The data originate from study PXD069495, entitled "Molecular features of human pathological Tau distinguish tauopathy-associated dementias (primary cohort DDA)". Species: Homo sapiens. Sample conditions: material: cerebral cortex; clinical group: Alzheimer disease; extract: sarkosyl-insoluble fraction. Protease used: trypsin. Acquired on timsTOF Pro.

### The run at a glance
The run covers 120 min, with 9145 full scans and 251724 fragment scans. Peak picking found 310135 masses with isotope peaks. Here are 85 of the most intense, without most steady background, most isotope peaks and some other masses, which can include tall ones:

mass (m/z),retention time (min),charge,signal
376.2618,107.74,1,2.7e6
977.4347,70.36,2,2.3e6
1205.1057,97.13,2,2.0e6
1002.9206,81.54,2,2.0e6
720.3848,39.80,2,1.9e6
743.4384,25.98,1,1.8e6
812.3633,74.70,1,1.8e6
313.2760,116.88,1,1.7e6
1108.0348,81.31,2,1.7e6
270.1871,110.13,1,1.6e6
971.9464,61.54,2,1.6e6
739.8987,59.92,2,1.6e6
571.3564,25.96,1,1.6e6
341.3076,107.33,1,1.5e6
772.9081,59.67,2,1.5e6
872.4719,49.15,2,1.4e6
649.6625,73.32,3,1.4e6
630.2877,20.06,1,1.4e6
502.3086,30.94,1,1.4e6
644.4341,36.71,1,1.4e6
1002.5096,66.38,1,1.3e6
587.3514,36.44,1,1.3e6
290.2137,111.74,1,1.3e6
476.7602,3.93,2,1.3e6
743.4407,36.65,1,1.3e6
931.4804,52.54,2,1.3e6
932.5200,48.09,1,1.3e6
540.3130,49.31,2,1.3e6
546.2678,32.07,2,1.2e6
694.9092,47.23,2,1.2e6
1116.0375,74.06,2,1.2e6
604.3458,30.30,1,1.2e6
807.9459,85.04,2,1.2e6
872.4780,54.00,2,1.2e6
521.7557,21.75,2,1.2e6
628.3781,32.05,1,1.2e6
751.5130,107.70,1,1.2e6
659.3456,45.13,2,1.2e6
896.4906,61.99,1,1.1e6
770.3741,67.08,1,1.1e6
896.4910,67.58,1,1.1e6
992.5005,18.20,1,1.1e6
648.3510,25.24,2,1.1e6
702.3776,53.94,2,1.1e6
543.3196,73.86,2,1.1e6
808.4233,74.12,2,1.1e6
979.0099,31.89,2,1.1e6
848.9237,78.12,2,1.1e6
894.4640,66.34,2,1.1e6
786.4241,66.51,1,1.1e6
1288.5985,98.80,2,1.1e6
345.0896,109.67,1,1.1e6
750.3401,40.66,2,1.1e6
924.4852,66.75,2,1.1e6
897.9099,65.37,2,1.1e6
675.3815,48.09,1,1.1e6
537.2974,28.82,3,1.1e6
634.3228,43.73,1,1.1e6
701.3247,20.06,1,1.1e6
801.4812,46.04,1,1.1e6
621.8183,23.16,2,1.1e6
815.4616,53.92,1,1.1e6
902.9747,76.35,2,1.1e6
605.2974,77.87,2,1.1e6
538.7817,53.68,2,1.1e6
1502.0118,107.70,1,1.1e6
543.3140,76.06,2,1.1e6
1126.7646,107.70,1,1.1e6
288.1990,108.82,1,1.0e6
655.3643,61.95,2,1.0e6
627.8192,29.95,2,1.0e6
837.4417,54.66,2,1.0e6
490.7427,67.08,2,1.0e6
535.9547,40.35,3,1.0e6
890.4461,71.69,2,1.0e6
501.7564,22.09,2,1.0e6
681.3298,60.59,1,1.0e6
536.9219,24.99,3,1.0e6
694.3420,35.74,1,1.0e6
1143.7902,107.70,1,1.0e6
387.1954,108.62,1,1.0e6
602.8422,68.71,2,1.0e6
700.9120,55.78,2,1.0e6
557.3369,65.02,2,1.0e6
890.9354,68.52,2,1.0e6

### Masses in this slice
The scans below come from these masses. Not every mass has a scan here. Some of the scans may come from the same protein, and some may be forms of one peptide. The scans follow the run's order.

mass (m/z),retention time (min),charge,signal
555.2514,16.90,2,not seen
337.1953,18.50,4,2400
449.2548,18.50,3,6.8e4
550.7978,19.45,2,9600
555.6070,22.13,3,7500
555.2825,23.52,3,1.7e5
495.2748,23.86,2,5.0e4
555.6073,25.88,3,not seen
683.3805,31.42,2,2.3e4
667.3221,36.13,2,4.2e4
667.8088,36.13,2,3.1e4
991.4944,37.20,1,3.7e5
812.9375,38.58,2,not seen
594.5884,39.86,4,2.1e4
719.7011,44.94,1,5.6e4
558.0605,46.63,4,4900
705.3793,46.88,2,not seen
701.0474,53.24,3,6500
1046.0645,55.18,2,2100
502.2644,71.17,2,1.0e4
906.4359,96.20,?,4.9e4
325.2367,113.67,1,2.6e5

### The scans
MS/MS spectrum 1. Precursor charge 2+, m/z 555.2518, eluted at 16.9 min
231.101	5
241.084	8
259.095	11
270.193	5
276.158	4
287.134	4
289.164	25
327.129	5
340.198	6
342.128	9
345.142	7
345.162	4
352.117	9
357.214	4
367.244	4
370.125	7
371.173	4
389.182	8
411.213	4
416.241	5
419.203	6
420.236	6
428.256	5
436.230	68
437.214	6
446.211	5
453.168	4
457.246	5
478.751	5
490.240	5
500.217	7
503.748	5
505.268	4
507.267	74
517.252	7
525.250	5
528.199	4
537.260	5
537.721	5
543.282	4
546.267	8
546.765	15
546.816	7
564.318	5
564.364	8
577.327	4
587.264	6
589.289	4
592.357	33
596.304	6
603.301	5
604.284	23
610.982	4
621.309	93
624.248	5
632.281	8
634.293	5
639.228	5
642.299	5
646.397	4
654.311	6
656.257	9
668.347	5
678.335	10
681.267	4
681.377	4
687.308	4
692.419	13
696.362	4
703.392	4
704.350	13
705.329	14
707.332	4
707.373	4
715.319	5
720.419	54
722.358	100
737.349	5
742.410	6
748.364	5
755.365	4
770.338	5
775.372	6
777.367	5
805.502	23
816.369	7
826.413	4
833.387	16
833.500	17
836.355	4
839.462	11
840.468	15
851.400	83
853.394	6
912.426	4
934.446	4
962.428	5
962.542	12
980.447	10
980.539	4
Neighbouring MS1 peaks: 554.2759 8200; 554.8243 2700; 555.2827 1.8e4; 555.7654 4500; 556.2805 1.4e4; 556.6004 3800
Ion assignments:
722.358 → y6
621.309 → y5
851.400 → y7
507.267 → y4
436.230 → y3
289.164 → y2
604.284 → y5-NH3
833.387 → y7-H2O
705.329 → y6-NH3
704.350 → y6-H2O
259.095 → b2
980.447 → y8
656.257 → b6-H2O
241.084 → b2-H2O
345.142 → int(ETN)
370.125 → b3-H2O
419.203 → y3-NH3
490.240 → y4-NH3
962.428 → y8-H2O
327.129 → int(ETN-H2O)
287.134 → int(TNA)
Proposed sequence: EEETNAFNR
Confidence: 99%
Protein: Septin-8 (SEPTIN8, Q92599)

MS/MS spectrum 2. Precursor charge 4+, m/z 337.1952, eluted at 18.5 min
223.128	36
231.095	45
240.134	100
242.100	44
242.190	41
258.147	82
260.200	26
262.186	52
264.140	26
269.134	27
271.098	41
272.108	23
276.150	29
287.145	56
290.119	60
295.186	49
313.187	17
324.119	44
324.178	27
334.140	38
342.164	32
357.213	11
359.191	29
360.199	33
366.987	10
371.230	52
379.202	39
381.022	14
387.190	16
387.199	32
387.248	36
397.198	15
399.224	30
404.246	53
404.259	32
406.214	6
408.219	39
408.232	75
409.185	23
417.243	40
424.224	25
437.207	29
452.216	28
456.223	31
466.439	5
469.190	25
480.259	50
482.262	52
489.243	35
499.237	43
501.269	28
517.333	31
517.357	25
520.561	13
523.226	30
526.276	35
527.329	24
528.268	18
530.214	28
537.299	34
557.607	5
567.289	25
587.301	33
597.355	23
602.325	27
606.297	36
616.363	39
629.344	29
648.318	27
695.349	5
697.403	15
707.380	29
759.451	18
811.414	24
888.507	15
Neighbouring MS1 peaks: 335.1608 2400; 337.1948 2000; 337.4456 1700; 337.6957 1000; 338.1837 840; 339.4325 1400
Ion assignments:
258.147 → y2-H2O
404.246 → y3
371.230 → y6-H2O^2
587.301 → b5
517.333 → y4
629.344 → y5-NH3
811.414 → b7-H2O
759.451 → y6
888.507 → y7
357.213 → b3
406.214 → b7-H2O^2
Proposed sequence: VKETELELKEK
Confidence: 90%
Protein: Septin-8 (SEPTIN8, Q92599)

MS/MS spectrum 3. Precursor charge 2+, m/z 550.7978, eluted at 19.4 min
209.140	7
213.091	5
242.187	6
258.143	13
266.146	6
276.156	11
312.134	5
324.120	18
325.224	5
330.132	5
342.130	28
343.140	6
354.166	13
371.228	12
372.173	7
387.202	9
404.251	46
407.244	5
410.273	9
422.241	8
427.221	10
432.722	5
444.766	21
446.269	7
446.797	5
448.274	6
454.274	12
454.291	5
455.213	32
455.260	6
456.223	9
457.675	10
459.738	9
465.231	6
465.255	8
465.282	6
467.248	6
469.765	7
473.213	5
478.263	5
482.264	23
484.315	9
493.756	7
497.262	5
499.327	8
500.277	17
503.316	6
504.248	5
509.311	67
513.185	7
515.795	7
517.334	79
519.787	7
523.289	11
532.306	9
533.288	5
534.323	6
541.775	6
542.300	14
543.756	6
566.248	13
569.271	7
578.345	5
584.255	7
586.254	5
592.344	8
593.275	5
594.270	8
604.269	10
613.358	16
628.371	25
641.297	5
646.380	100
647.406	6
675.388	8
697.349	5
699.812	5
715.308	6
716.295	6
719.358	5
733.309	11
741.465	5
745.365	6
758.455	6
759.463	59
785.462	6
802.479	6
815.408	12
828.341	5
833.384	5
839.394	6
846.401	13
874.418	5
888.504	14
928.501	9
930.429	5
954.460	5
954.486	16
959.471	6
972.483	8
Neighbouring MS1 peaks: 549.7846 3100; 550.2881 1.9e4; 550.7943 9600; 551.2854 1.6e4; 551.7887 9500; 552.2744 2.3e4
Against scan 2, the neutral mass is about 245.17 Da lighter. Recurring here: scan 2's y3, y4, y6 and y7. Shifted by that mass: that scan's b5 to 342.130 (b3 here).
Ion assignments:
646.380 → y5
517.334 → y4
759.463 → y6
404.251 → y3
455.213 → b4
342.130 → b3
628.371 → y5-H2O
324.120 → b3-H2O
954.486 → b8
888.504 → y7
258.143 → y2-H2O
566.248 → b5-H2O
371.228 → y6-H2O^2
276.156 → y2
427.221 → a4
484.315 → int(LELK)
499.327 → y4-H2O
584.255 → b5
242.187 → int(LK)
213.091 → b2
697.349 → b6
Proposed sequence: [Glu->pyro-Glu]-ETELELKEK
Confidence: 70%
Next best: something unlisted 30%
Protein: Septin-8 (SEPTIN8, Q92599), if the peptide is right

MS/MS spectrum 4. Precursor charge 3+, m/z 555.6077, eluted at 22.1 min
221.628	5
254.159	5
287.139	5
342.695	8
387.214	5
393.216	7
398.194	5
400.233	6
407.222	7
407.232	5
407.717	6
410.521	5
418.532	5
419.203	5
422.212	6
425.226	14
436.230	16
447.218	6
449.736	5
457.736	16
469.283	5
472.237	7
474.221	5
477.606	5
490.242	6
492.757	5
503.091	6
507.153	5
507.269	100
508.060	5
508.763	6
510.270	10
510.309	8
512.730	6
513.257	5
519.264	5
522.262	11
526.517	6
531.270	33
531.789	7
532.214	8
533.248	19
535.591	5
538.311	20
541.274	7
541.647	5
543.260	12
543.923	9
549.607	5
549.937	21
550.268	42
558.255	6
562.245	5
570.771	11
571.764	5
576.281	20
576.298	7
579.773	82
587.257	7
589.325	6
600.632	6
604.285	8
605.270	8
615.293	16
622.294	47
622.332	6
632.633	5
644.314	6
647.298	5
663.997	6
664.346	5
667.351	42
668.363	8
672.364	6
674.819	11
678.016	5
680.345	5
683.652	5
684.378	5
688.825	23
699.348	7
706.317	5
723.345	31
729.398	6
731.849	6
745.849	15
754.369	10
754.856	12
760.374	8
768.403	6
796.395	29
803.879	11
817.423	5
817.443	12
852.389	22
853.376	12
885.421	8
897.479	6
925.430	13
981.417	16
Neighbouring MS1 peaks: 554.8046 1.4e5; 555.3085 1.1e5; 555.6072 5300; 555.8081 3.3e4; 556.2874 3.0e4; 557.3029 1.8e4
Ion assignments:
507.269 → y4
579.773 → b9^2
622.294 → y5
667.351 → b5-NH3
723.345 → y6
796.395 → b6-NH3
688.825 → b11^2
852.389 → y7
549.937 → parent-NH3^3
538.311 → b4-NH3
436.230 → y3
615.293 → b10^2
981.417 → y8
745.849 → b12^2
425.226 → b3-NH3
925.430 → b7-NH3
754.856 → y12^2
522.262 → b8^2
570.771 → b9-H2O^2
605.270 → y5-NH3
342.695 → b5^2
407.222 → b6^2
490.242 → y4-NH3
221.628 → b3^2
419.203 → y3-NH3
513.257 → b8-H2O^2
684.378 → b5
706.317 → y6-NH3
549.607 → parent-H2O^3
Proposed sequence: RRELEEETN[Deamidated]AFNR
Confidence: 99%
Protein: Septin-8 (SEPTIN8, Q92599)

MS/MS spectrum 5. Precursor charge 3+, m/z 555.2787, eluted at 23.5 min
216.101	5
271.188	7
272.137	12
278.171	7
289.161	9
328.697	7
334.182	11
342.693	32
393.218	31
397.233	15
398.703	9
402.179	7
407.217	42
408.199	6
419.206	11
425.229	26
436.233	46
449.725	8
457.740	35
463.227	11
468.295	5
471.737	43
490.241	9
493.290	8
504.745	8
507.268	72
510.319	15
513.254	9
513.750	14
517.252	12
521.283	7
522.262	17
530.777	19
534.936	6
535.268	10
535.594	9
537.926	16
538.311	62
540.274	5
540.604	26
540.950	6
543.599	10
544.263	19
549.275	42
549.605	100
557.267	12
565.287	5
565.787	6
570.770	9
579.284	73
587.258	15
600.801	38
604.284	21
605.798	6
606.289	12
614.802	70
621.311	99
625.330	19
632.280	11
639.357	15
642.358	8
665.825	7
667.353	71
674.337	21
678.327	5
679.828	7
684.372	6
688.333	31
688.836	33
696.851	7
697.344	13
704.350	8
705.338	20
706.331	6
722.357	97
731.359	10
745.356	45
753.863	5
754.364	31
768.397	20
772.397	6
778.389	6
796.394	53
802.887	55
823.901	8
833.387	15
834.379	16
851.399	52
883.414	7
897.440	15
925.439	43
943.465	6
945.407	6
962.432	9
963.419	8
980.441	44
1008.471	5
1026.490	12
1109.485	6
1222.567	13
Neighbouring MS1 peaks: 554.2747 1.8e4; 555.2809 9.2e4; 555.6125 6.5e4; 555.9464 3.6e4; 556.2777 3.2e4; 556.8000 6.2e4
Against scan 4, this peptide measures about 0.99 Da lighter. Shared peaks include scan 4's b5, b5^2, b6^2, b8^2, y3 and y4. Moved by the same mass, divided by the ion's charge: that scan's b9^2 to 579.284, b10^2 to 614.802, b11^2 to 688.333, b12^2 to 745.356, y5 to 621.311.
Ion assignments:
549.605 → parent-NH3^3
621.311 → y5
722.357 → y6
579.284 → b9^2
507.268 → y4
667.353 → b5-NH3
614.802 → b10^2
538.311 → b4-NH3
796.394 → b6-NH3
851.399 → y7
436.233 → y3
745.356 → b12^2
980.441 → y8
925.439 → b7-NH3
471.737 → b7^2
549.275 → parent-H2O^3
407.217 → b6^2
688.836 → b11^2 13C
342.693 → b5^2
754.364 → y12^2
688.333 → b11^2
425.229 → b3-NH3
604.284 → y5-NH3
705.338 → y6-NH3
522.262 → b8^2
834.379 → y7-NH3
833.387 → y7-H2O
513.750 → b8-NH3^2
1222.567 → y10
272.137 → y2-NH3
606.289 → b10-NH3^2
1026.490 → b8-NH3
334.182 → b5-NH3^2
419.206 → y3-NH3
463.227 → b7-NH3^2
513.254 → b8-H2O^2
289.161 → y2
570.770 → b9-NH3^2
398.703 → b6-NH3^2
962.432 → y8-H2O
490.241 → y4-NH3
963.419 → y8-NH3
704.350 → y6-H2O
278.171 → b4^2
679.828 → b11-NH3^2
1109.485 → y9
605.798 → b10-H2O^2
684.372 → b5
Proposed sequence: RRELEEETNAFNR
Confidence: 99%
Protein: Septin-8 (SEPTIN8, Q92599)

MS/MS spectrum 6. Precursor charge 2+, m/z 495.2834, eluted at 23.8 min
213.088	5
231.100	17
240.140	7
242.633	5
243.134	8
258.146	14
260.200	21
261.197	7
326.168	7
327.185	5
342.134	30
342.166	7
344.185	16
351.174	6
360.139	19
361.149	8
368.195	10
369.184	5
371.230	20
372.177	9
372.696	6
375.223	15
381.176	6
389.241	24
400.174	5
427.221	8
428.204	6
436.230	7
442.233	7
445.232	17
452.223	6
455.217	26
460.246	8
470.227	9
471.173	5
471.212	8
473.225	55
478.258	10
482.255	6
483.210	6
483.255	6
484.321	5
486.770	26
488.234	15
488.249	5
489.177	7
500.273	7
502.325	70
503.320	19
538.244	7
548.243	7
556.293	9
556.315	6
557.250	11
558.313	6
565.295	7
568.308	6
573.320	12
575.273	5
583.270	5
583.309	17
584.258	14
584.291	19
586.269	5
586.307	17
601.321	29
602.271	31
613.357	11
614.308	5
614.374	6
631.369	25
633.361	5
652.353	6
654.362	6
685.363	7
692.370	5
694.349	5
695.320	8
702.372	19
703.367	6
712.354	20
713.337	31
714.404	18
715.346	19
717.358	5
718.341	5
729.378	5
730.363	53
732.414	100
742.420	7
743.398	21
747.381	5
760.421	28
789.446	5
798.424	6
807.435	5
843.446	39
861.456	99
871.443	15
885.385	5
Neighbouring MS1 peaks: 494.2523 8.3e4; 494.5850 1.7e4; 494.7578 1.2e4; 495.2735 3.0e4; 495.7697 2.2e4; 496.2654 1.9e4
Ion assignments:
732.414 → y6
861.456 → y7
502.325 → y4
473.225 → int(ETEL)
730.363 → b6
843.446 → b7
713.337 → b6-NH3
601.321 → b5
486.770 → parent-NH3^2
631.369 → y5
389.241 → y3
260.200 → y2
712.354 → b6-H2O
371.230 → y3-H2O
702.372 → a6
360.139 → int(ETE)
584.291 → b5-NH3
714.404 → y6-H2O
583.309 → b5-H2O
231.100 → int(ET)
344.185 → int(TEL)
488.234 → b4
258.146 → b2
613.357 → y5-H2O
372.177 → int(ELE)
470.227 → b4-H2O
471.212 → b4-NH3
243.134 → int(EL)
342.166 → b3-NH3
213.088 → int(ET-H2O)
484.321 → y4-H2O
Proposed sequence: KETELELK
Confidence: 99%
Protein: Septin-8 (SEPTIN8, Q92599)

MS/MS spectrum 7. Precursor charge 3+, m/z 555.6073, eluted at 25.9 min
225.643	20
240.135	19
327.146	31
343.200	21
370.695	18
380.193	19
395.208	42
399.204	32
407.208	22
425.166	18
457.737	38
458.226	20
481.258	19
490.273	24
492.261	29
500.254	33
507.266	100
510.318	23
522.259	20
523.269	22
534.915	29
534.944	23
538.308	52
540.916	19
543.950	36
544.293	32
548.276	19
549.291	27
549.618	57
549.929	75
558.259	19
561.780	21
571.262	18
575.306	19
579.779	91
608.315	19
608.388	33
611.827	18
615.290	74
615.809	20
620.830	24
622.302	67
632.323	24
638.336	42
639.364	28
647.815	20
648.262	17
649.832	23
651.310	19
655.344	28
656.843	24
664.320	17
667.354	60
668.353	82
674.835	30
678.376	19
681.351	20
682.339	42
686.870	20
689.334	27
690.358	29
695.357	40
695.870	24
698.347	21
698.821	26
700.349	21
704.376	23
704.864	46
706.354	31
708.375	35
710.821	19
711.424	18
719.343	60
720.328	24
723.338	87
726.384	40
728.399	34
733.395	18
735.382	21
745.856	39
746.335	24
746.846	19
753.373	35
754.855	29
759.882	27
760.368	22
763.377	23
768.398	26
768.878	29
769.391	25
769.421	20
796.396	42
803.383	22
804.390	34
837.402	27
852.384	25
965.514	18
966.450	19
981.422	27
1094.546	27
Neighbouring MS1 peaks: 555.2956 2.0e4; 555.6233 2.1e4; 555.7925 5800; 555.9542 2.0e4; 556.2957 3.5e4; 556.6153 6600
Same precursor as scan 4, but 4 min later. Shared peaks include scan 4's b10^2, b12^2, y4, y5, y6, y7, y8 and y12^2.
Ion assignments:
507.266 → y4
579.779 → b9^2
723.338 → y6
549.929 → parent-NH3^3
615.290 → b10^2
622.302 → y5
667.354 → b5-NH3
538.308 → b4-NH3
796.396 → b6-NH3
745.856 → b12^2
754.855 → y12^2
981.422 → y8
852.384 → y7
746.335 → y12-NH3^2
407.208 → b6^2
522.259 → b8^2
571.262 → b9-NH3^2
Proposed sequence: RRELEEETN[Deamidated]AFNR
Confidence: 99%
Protein: Septin-8 (SEPTIN8, Q92599)

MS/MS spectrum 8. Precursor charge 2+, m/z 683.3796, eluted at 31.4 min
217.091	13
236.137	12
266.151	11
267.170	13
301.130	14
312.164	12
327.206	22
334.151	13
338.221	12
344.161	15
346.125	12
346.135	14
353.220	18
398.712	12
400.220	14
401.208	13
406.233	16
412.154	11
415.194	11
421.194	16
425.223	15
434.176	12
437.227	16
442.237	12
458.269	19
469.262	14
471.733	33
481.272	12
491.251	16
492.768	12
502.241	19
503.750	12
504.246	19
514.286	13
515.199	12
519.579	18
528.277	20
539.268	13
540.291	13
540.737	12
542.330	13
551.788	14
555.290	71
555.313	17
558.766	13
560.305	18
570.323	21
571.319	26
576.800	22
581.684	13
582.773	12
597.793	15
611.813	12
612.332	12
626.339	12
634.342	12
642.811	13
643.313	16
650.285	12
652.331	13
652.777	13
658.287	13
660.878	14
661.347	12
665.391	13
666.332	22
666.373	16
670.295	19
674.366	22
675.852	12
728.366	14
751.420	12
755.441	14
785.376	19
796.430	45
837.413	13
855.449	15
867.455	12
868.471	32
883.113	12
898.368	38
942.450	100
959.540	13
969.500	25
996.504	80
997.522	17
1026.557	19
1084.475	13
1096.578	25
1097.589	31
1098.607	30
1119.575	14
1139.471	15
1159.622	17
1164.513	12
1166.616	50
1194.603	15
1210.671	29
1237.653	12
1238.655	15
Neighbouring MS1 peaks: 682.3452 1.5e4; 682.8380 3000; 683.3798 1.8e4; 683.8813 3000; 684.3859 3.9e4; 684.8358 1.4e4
Ion assignments:
996.504 → y9
555.290 → y5
1166.616 → y11
796.430 → y7
1097.589 → b11
1210.671 → b12
666.332 → y6-NH3
674.366 → parent-H2O^2
570.323 → b6
1026.557 → b10
353.220 → b4-NH3
666.373 → b7-NH3
406.233 → b8^2
1238.655 → y12 13C
400.220 → int(ALQS)
542.330 → a6
665.391 → b7-H2O
540.291 → b11-H2O^2
481.272 → b5-H2O
1237.653 → y12
867.455 → y8
398.712 → y7^2
415.194 → int(QSQA)
Proposed sequence: KAAVEALQSQALH
Confidence: 99%
Protein: Septin-8 (SEPTIN8, Q92599)

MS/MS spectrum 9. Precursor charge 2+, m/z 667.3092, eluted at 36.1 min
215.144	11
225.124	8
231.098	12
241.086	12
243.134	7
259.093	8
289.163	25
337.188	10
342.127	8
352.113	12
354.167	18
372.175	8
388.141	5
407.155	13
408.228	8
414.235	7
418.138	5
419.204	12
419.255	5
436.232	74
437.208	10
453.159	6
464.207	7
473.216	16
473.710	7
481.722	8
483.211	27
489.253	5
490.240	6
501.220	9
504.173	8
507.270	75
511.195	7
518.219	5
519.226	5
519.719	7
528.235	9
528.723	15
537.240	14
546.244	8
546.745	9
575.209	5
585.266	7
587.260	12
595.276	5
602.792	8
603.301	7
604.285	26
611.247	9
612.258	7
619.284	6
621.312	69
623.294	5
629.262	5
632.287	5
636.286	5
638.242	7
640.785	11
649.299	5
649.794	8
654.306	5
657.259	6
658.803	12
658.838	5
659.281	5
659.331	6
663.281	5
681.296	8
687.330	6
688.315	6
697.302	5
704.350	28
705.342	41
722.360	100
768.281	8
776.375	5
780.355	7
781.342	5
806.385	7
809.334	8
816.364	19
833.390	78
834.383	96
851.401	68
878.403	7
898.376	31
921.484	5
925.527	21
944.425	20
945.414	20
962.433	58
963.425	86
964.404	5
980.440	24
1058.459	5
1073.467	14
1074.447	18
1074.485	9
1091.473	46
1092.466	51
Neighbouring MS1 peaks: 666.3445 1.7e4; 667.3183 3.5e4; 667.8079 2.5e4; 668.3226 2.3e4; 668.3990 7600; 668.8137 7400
Relative to scan 1, this peptide measures about 224.11 Da heavier. Shared peaks include that scan's y2, y3, y4, y5 and y6.
Ion assignments:
722.360 → y6
833.390 → y7
507.270 → y4
436.232 → y3
621.312 → y5
962.433 → y8
1091.473 → y9
705.342 → y6-NH3
898.376 → b8
704.350 → y6-H2O
483.211 → b4-H2O
604.285 → y5-NH3
289.163 → y2
945.414 → y8-NH3
944.425 → y8-H2O
816.364 → y7-NH3
354.167 → b3-H2O
1074.447 → y9-NH3
1073.467 → y9-H2O
537.240 → y9-H2O^2
658.803 → parent-NH3^2
419.204 → y3-NH3
231.098 → int(EE-CO)
501.220 → b4
546.745 → y9^2 13C
481.722 → y8^2
372.175 → b3
342.127 → int(EE[Dehydrated]T)
546.244 → y9^2
259.093 → int(EE)
809.334 → b7-H2O
225.124 → b2-H2O
602.792 → y10^2
612.258 → b5
243.134 → b2
490.240 → y4-NH3
Proposed sequence: ELEEE[Dehydrated]TNAFNR
Confidence: 50%
Next best: ELEEET[Dehydrated]NAFNR 30%; ELEE[Dehydrated]ETNAFNR 5%
The doubt is over which residue is modified.
Protein: Septin-8 (SEPTIN8, Q92599)

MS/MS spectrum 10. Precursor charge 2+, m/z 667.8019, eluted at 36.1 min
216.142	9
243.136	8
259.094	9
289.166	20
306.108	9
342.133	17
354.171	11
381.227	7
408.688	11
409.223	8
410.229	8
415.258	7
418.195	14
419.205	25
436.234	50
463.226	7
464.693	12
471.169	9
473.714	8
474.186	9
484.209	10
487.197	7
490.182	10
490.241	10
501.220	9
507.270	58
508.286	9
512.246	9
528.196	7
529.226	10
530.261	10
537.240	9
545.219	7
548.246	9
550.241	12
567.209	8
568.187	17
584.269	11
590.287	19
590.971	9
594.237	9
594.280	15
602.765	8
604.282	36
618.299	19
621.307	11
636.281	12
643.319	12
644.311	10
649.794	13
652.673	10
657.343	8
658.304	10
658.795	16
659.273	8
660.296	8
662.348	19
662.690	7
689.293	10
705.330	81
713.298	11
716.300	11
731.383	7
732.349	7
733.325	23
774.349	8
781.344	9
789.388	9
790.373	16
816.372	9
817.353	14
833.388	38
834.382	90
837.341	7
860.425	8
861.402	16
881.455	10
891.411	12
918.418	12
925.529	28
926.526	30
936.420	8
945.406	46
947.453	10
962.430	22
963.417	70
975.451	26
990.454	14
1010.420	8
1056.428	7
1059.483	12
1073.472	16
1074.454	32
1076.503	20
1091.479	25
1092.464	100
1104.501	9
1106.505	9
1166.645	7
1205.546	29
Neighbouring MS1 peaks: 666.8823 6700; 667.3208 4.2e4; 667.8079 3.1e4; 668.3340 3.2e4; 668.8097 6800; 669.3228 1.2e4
Compared with scan 1, this peptide measures about 225.10 Da heavier. The peaks in common include that scan's y2, y3 and y4. Shifted by that mass: scan 1's y8 to 1205.546 (y10 here).
Ion assignments:
1092.464 → y9
834.382 → y7
705.330 → y6
963.417 → y8
507.270 → y4
436.234 → y3
945.406 → y8-H2O
604.282 → y5
1074.454 → y9-H2O
1205.546 → y10
419.205 → y3-NH3
289.166 → y2
658.795 → parent-H2O^2
594.280 → y10-H2O^2
817.353 → y7-NH3
713.298 → b6-H2O
408.688 → y7-H2O^2
354.171 → b3-H2O
490.241 → y4-NH3
259.094 → int(EE)
501.220 → b4
816.372 → y7-H2O
659.273 → parent-NH3^2
243.136 → b2
Proposed sequence: ELEEETN[Ammonia-loss]AFNR
Confidence: 75%
Next best: something unlisted 25%
Protein: Septin-8 (SEPTIN8, Q92599), if the peptide is right

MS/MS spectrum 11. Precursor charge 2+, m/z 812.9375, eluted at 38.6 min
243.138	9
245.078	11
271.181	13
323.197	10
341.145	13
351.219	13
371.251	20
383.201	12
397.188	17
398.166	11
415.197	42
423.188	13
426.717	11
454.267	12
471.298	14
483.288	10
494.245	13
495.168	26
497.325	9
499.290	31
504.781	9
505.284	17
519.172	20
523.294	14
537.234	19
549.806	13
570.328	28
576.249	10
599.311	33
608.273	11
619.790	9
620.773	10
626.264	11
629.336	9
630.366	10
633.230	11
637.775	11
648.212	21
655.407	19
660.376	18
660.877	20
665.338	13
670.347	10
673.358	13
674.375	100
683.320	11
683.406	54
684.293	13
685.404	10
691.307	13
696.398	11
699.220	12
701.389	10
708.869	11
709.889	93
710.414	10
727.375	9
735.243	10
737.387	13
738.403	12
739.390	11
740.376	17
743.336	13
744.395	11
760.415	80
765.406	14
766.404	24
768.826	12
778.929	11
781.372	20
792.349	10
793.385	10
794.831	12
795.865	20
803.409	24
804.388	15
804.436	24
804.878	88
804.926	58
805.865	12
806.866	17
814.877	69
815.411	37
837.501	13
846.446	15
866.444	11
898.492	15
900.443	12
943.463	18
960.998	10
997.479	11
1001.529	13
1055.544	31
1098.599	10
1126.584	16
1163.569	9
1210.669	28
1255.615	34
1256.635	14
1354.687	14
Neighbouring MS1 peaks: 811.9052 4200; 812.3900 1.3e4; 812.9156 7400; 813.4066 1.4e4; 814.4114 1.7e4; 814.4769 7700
Relative to scan 8, this peptide measures about 259.12 Da heavier. Recurring here: scan 8's b6 and b12. Moved by the same mass: scan 8's y7 to 1055.544 (y10 here), y8 to 1126.584 (y11 here), y9 to 1255.615 (y12 here).
Ion assignments:
674.375 → b13^2
709.889 → b14^2
760.415 → b15^2
683.406 → b7
415.197 → y4
1255.615 → y12
599.311 → y6
499.290 → b5
1055.544 → y10
1210.669 → b12
570.328 → b6
804.436 → parent-NH3^2
397.188 → y4-H2O
740.376 → y15-NH3^2
1126.584 → y11
898.492 → b9
1354.687 → y13
271.181 → b3
701.389 → b14-NH3^2
727.375 → y7
504.781 → b10-H2O^2
Proposed sequence: KAAVEALQSQALHATS
Confidence: 99%
Protein: Septin-8 (SEPTIN8, Q92599)

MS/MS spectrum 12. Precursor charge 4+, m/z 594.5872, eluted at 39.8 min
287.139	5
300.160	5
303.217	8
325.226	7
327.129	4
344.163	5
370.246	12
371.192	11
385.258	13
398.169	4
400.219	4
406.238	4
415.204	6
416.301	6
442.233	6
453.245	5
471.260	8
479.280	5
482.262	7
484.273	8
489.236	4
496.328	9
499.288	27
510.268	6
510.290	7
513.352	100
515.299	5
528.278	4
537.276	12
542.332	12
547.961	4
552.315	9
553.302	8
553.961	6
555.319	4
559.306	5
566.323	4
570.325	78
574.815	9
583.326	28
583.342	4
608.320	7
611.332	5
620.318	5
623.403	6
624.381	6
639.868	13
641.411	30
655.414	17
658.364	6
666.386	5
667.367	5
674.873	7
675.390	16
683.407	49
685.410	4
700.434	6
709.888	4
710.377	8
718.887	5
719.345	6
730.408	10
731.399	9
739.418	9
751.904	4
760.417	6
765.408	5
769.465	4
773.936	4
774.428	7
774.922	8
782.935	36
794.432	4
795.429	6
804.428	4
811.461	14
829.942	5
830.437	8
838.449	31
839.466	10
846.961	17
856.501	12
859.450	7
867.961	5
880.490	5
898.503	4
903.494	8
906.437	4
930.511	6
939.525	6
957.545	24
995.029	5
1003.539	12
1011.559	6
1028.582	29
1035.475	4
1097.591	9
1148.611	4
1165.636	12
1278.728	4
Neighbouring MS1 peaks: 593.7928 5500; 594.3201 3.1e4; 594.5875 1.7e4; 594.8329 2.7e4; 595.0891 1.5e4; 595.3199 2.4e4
Against scan 11, this peptide measures about 750.46 Da heavier. Recurring here: that scan's b5, b6, b7, b9, b14^2 and b15^2. Shifted by that mass: that scan's y4 to 1165.636 (y10 here).
Ion assignments:
513.352 → y4
570.325 → b6
683.407 → b7
782.935 → y14^2
838.449 → y15-NH3^2
641.411 → y5
1028.582 → y9
583.326 → y10^2
499.288 → b5
957.545 → y8
655.414 → a7
846.961 → y15^2
675.390 → y12^2
811.461 → b8
639.868 → y11^2
856.501 → y7
542.332 → a6
1165.636 → y10
1003.539 → y18^2
370.246 → b4
371.192 → int(AAVE)
730.408 → y13-H2O^2
839.466 → y7-NH3
496.328 → y4-NH3
574.815 → y10-NH3^2
552.315 → b6-H2O
739.418 → y13^2
1097.591 → b11
303.217 → y2
553.302 → b6-NH3
903.494 → y16^2
482.262 → b5-NH3
859.450 → b17-NH3^2
774.428 → y14-NH3^2
795.429 → b16-NH3^2
930.511 → y17-NH3^2
1011.559 → y9-NH3
760.417 → b15^2
624.381 → y5-NH3
442.233 → int(EALQ)
416.301 → y3
939.525 → y8-H2O
479.280 → y8^2
867.961 → b17^2
880.490 → b9-H2O
666.386 → b7-NH3
995.029 → y18-NH3^2
898.503 → b9
400.219 → int(ALQS)
769.465 → y6
709.888 → b14^2
1148.611 → y10-NH3
406.238 → b8^2
751.904 → b15-NH3^2
794.432 → b8-NH3
1278.728 → y11
773.936 → y14-H2O^2
Proposed sequence: KAAVEALQSQALHATSQQPLRK
Confidence: 99%
Protein: Septin-8 (SEPTIN8, Q92599)

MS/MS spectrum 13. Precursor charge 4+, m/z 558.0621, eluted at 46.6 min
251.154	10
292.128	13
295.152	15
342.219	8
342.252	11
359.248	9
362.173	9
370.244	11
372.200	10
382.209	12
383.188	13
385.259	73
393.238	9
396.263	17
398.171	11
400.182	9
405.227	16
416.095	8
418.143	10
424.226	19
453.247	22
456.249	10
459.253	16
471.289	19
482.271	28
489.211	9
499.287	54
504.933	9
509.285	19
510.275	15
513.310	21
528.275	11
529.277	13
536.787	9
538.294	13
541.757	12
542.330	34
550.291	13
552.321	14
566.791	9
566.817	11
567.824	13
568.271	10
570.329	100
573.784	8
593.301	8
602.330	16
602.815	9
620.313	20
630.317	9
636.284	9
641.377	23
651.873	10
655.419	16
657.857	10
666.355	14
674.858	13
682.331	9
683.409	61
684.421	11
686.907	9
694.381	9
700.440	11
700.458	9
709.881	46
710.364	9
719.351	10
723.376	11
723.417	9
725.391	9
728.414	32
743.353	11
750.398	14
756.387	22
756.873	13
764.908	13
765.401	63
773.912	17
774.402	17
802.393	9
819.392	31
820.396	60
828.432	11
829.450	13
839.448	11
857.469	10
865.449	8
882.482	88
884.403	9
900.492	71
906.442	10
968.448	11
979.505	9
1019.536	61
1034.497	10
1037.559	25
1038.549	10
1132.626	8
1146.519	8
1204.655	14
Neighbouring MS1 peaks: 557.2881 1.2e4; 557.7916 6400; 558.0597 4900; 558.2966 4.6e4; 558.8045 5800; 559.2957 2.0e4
Ion assignments: no ion series assigned
Proposed sequence: unknown

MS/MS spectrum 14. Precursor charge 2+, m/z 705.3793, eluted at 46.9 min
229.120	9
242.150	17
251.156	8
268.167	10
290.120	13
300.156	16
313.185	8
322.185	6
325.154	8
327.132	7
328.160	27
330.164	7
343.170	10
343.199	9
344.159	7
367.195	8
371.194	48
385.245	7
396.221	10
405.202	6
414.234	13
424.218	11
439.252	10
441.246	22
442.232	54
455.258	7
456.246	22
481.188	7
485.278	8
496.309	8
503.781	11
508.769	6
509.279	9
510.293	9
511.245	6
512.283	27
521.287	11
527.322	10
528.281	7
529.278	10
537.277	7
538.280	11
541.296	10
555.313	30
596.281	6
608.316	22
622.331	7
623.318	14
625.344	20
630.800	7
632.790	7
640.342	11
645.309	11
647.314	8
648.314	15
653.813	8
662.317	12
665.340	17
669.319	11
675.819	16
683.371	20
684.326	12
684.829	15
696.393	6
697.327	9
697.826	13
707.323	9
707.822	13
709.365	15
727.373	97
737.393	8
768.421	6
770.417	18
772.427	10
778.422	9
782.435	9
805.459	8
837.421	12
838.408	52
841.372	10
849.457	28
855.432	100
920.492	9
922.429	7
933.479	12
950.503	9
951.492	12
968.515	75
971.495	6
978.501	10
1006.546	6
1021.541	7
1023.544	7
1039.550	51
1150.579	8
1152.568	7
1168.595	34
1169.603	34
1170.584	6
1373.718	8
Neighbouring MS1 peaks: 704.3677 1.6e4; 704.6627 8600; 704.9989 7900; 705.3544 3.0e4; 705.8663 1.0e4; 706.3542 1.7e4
Ion assignments:
855.432 → y8
727.373 → y7
968.515 → y9
442.232 → b5
838.408 → y8-NH3
1039.550 → y10
371.194 → b4
1169.603 → y11 13C
1168.595 → y11
555.313 → b6
328.160 → y3
512.283 → y5
441.246 → y4
683.371 → b7
242.150 → b3
300.156 → int(AVE)
709.365 → y7-H2O
623.318 → y6-NH3
414.234 → a5
837.421 → y8-H2O
951.492 → b10-H2O
424.218 → b5-H2O
640.342 → y6
527.322 → a6
229.120 → int(VE)
950.503 → y9-H2O
343.199 → a4
1150.579 → y11-H2O
313.185 → int(ALQ)
344.159 → int(QSQ)
1021.541 → y10-H2O
622.331 → y6-H2O
322.185 → int(ALH)
Proposed sequence: AAVEALQSQALHAT
Confidence: 99%
Protein: Septin-8 (SEPTIN8, Q92599)

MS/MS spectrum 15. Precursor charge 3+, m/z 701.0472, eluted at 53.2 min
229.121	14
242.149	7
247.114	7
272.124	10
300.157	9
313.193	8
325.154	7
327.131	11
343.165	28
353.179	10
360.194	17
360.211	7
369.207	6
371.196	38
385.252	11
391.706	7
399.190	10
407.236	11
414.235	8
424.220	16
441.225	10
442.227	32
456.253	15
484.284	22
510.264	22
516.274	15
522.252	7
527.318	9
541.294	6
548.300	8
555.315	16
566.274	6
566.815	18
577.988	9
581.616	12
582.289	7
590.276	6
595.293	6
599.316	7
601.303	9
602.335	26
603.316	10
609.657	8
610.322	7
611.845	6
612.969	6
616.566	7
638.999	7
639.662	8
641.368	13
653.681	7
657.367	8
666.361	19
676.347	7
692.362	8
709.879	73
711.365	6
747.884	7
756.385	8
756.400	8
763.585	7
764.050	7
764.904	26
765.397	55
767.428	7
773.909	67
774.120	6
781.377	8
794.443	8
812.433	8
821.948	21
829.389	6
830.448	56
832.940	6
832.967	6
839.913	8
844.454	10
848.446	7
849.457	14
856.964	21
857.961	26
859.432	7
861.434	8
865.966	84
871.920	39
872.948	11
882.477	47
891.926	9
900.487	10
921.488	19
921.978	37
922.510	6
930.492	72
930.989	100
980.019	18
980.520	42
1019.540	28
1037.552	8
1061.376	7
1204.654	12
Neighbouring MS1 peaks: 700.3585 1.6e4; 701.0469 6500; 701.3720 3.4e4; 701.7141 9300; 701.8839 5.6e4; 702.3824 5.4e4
Compared with scan 14, this peptide measures about 691.38 Da heavier. Shared peaks include scan 14's b3, b4, b5 and b6. Shifted by that mass: scan 14's y3 to 1019.540 (y9 here).
Ion assignments:
930.989 → y17^2 13C
865.966 → y16^2
709.879 → y13^2
930.492 → y17^2
773.909 → y14^2
830.448 → y15^2
765.397 → y14-NH3^2
882.477 → y8
371.196 → b4
921.978 → y17-NH3^2
442.227 → b5
1019.540 → y9
602.335 → y11^2
764.904 → y14-H2O^2
510.264 → y9^2
821.948 → y15-NH3^2
856.964 → y16-H2O^2
666.361 → y12^2
921.488 → y17-H2O^2
566.815 → y10^2
980.019 → y18^2
424.220 → b5-H2O
555.315 → b6
641.368 → y5
385.252 → y3
353.179 → b4-H2O
527.318 → a6
300.157 → int(AVE)
414.235 → a5
657.367 → y12-H2O^2
610.322 → b12^2
242.149 → b3
653.681 → y18^3
711.365 → y6-NH3
Proposed sequence: AAVEALQSQALHAT[Dehydrated]SQQPLR
Confidence: 60%
Next best: AAVEALQSQALHATS[Dehydrated]QQPLR 25%; something unlisted 15%
The doubt is over which residue is modified.
Protein: Septin-8 (SEPTIN8, Q92599)

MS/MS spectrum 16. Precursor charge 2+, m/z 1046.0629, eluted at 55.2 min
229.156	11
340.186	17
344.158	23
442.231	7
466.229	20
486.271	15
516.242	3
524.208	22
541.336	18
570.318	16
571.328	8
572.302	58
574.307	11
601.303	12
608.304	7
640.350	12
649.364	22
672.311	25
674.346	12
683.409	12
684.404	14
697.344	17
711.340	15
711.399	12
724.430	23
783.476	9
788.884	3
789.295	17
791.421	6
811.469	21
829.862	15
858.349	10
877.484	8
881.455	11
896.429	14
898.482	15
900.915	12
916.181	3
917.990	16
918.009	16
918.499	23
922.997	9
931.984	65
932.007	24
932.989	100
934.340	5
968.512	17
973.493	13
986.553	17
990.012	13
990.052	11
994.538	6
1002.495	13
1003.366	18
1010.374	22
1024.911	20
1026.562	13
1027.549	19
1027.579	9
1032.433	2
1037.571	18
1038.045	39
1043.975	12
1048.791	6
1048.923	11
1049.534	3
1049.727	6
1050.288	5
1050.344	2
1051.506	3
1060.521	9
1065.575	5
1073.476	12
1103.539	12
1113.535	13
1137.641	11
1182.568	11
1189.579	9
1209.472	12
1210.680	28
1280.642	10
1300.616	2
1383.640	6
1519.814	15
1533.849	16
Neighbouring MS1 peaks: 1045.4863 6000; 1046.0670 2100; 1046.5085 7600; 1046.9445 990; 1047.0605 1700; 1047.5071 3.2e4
Relative to scan 12, the neutral mass is about 284.21 Da lighter. The peaks in common include scan 12's b6, b7, b8 and b9. Shifted by that mass: scan 12's y7 to 572.302 (y5 here), y11 to 994.538 (y9 here).
Ion assignments:
931.984 → b18^2
572.302 → y5
1210.680 → b12
344.158 → int(QSQ)
811.469 → b8
1037.571 → parent-NH3^2
340.186 → y3-NH3
570.318 → b6
898.482 → b9
1519.814 → b15
973.493 → y19-NH3^2
1026.562 → b10
683.409 → b7
229.156 → y2
881.455 → y8
1280.642 → y12
922.997 → b18-H2O^2
783.476 → a8
442.231 → int(EALQ)
994.538 → y9
1065.575 → y10
Proposed sequence: KAAVEALQSQALHATSQQPL
Confidence: 80%
Next best: something unlisted 20%
Protein: Septin-8 (SEPTIN8, Q92599), if the peptide is right

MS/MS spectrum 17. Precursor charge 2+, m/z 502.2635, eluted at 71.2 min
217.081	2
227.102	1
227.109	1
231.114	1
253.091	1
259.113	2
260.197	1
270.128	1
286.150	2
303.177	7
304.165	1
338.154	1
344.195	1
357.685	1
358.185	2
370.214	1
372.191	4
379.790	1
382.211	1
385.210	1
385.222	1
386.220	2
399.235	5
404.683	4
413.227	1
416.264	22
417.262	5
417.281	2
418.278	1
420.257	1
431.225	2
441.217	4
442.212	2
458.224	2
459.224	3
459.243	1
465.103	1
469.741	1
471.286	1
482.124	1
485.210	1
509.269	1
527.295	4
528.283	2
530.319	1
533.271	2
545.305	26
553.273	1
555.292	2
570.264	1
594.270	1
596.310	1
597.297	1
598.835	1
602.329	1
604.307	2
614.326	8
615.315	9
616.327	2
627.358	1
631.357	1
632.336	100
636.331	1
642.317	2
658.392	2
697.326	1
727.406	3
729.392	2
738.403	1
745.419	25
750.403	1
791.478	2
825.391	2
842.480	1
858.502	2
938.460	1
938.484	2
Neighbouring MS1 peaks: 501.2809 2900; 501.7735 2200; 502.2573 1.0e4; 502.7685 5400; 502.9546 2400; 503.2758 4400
Ion assignments:
632.336 → y5
545.305 → y4
745.419 → y6
416.264 → y3
615.315 → y5-NH3
614.326 → y5-H2O
303.177 → y2
399.235 → y3-NH3
372.191 → b3
527.295 → y4-H2O
441.217 → b4-H2O
727.406 → y6-H2O
459.224 → b4
286.150 → y2-NH3
528.283 → y4-NH3
217.081 → int(SE)
458.224 → int(SELQ)
231.114 → a2
570.264 → b5-H2O
344.195 → a3
Proposed sequence: [Glu->pyro-Glu]-EFLSELQR
Confidence: 75%
Next best: something unlisted 25%
Protein: Septin-8 (SEPTIN8, Q92599), if the peptide is right

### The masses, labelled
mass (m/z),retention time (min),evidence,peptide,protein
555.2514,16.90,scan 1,EEETNAFNR,SEPTIN8
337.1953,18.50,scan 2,VKETELELKEK,SEPTIN8
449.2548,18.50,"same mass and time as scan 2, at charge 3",VKETELELKEK,SEPTIN8
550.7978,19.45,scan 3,[Glu->pyro-Glu]-ETELELKEK (uncertain),"SEPTIN8, if the peptide is right"
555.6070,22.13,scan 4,RRELEEETN[Deamidated]AFNR,SEPTIN8
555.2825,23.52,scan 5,RRELEEETNAFNR,SEPTIN8
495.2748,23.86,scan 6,KETELELK,SEPTIN8
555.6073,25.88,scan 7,RRELEEETN[Deamidated]AFNR,SEPTIN8
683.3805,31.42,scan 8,KAAVEALQSQALH,SEPTIN8
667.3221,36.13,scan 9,ELEEE[Dehydrated]TNAFNR (site uncertain),SEPTIN8
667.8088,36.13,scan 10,ELEEETN[Ammonia-loss]AFNR (uncertain),"SEPTIN8, if the peptide is right"
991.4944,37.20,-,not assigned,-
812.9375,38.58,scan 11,KAAVEALQSQALHATS,SEPTIN8
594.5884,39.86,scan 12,KAAVEALQSQALHATSQQPLRK,SEPTIN8
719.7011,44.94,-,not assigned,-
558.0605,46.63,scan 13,not assigned,-
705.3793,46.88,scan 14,AAVEALQSQALHAT,SEPTIN8
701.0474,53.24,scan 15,AAVEALQSQALHAT[Dehydrated]SQQPLR (site uncertain),SEPTIN8
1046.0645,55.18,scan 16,KAAVEALQSQALHATSQQPL (uncertain),"SEPTIN8, if the peptide is right"
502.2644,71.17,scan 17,[Glu->pyro-Glu]-EFLSELQR (uncertain),"SEPTIN8, if the peptide is right"
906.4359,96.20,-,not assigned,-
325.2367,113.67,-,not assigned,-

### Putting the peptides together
- Scans 1, 2, 4, 5, 6, 7, 8, 9, 11, 12, 14 and 15: 10 peptides of Septin-8 (SEPTIN8, Q92599). These scans cover residues 352-362, 388-400 and 402-423 of its 483 residues. Scans 3, 10, 16 and 17 may belong here too.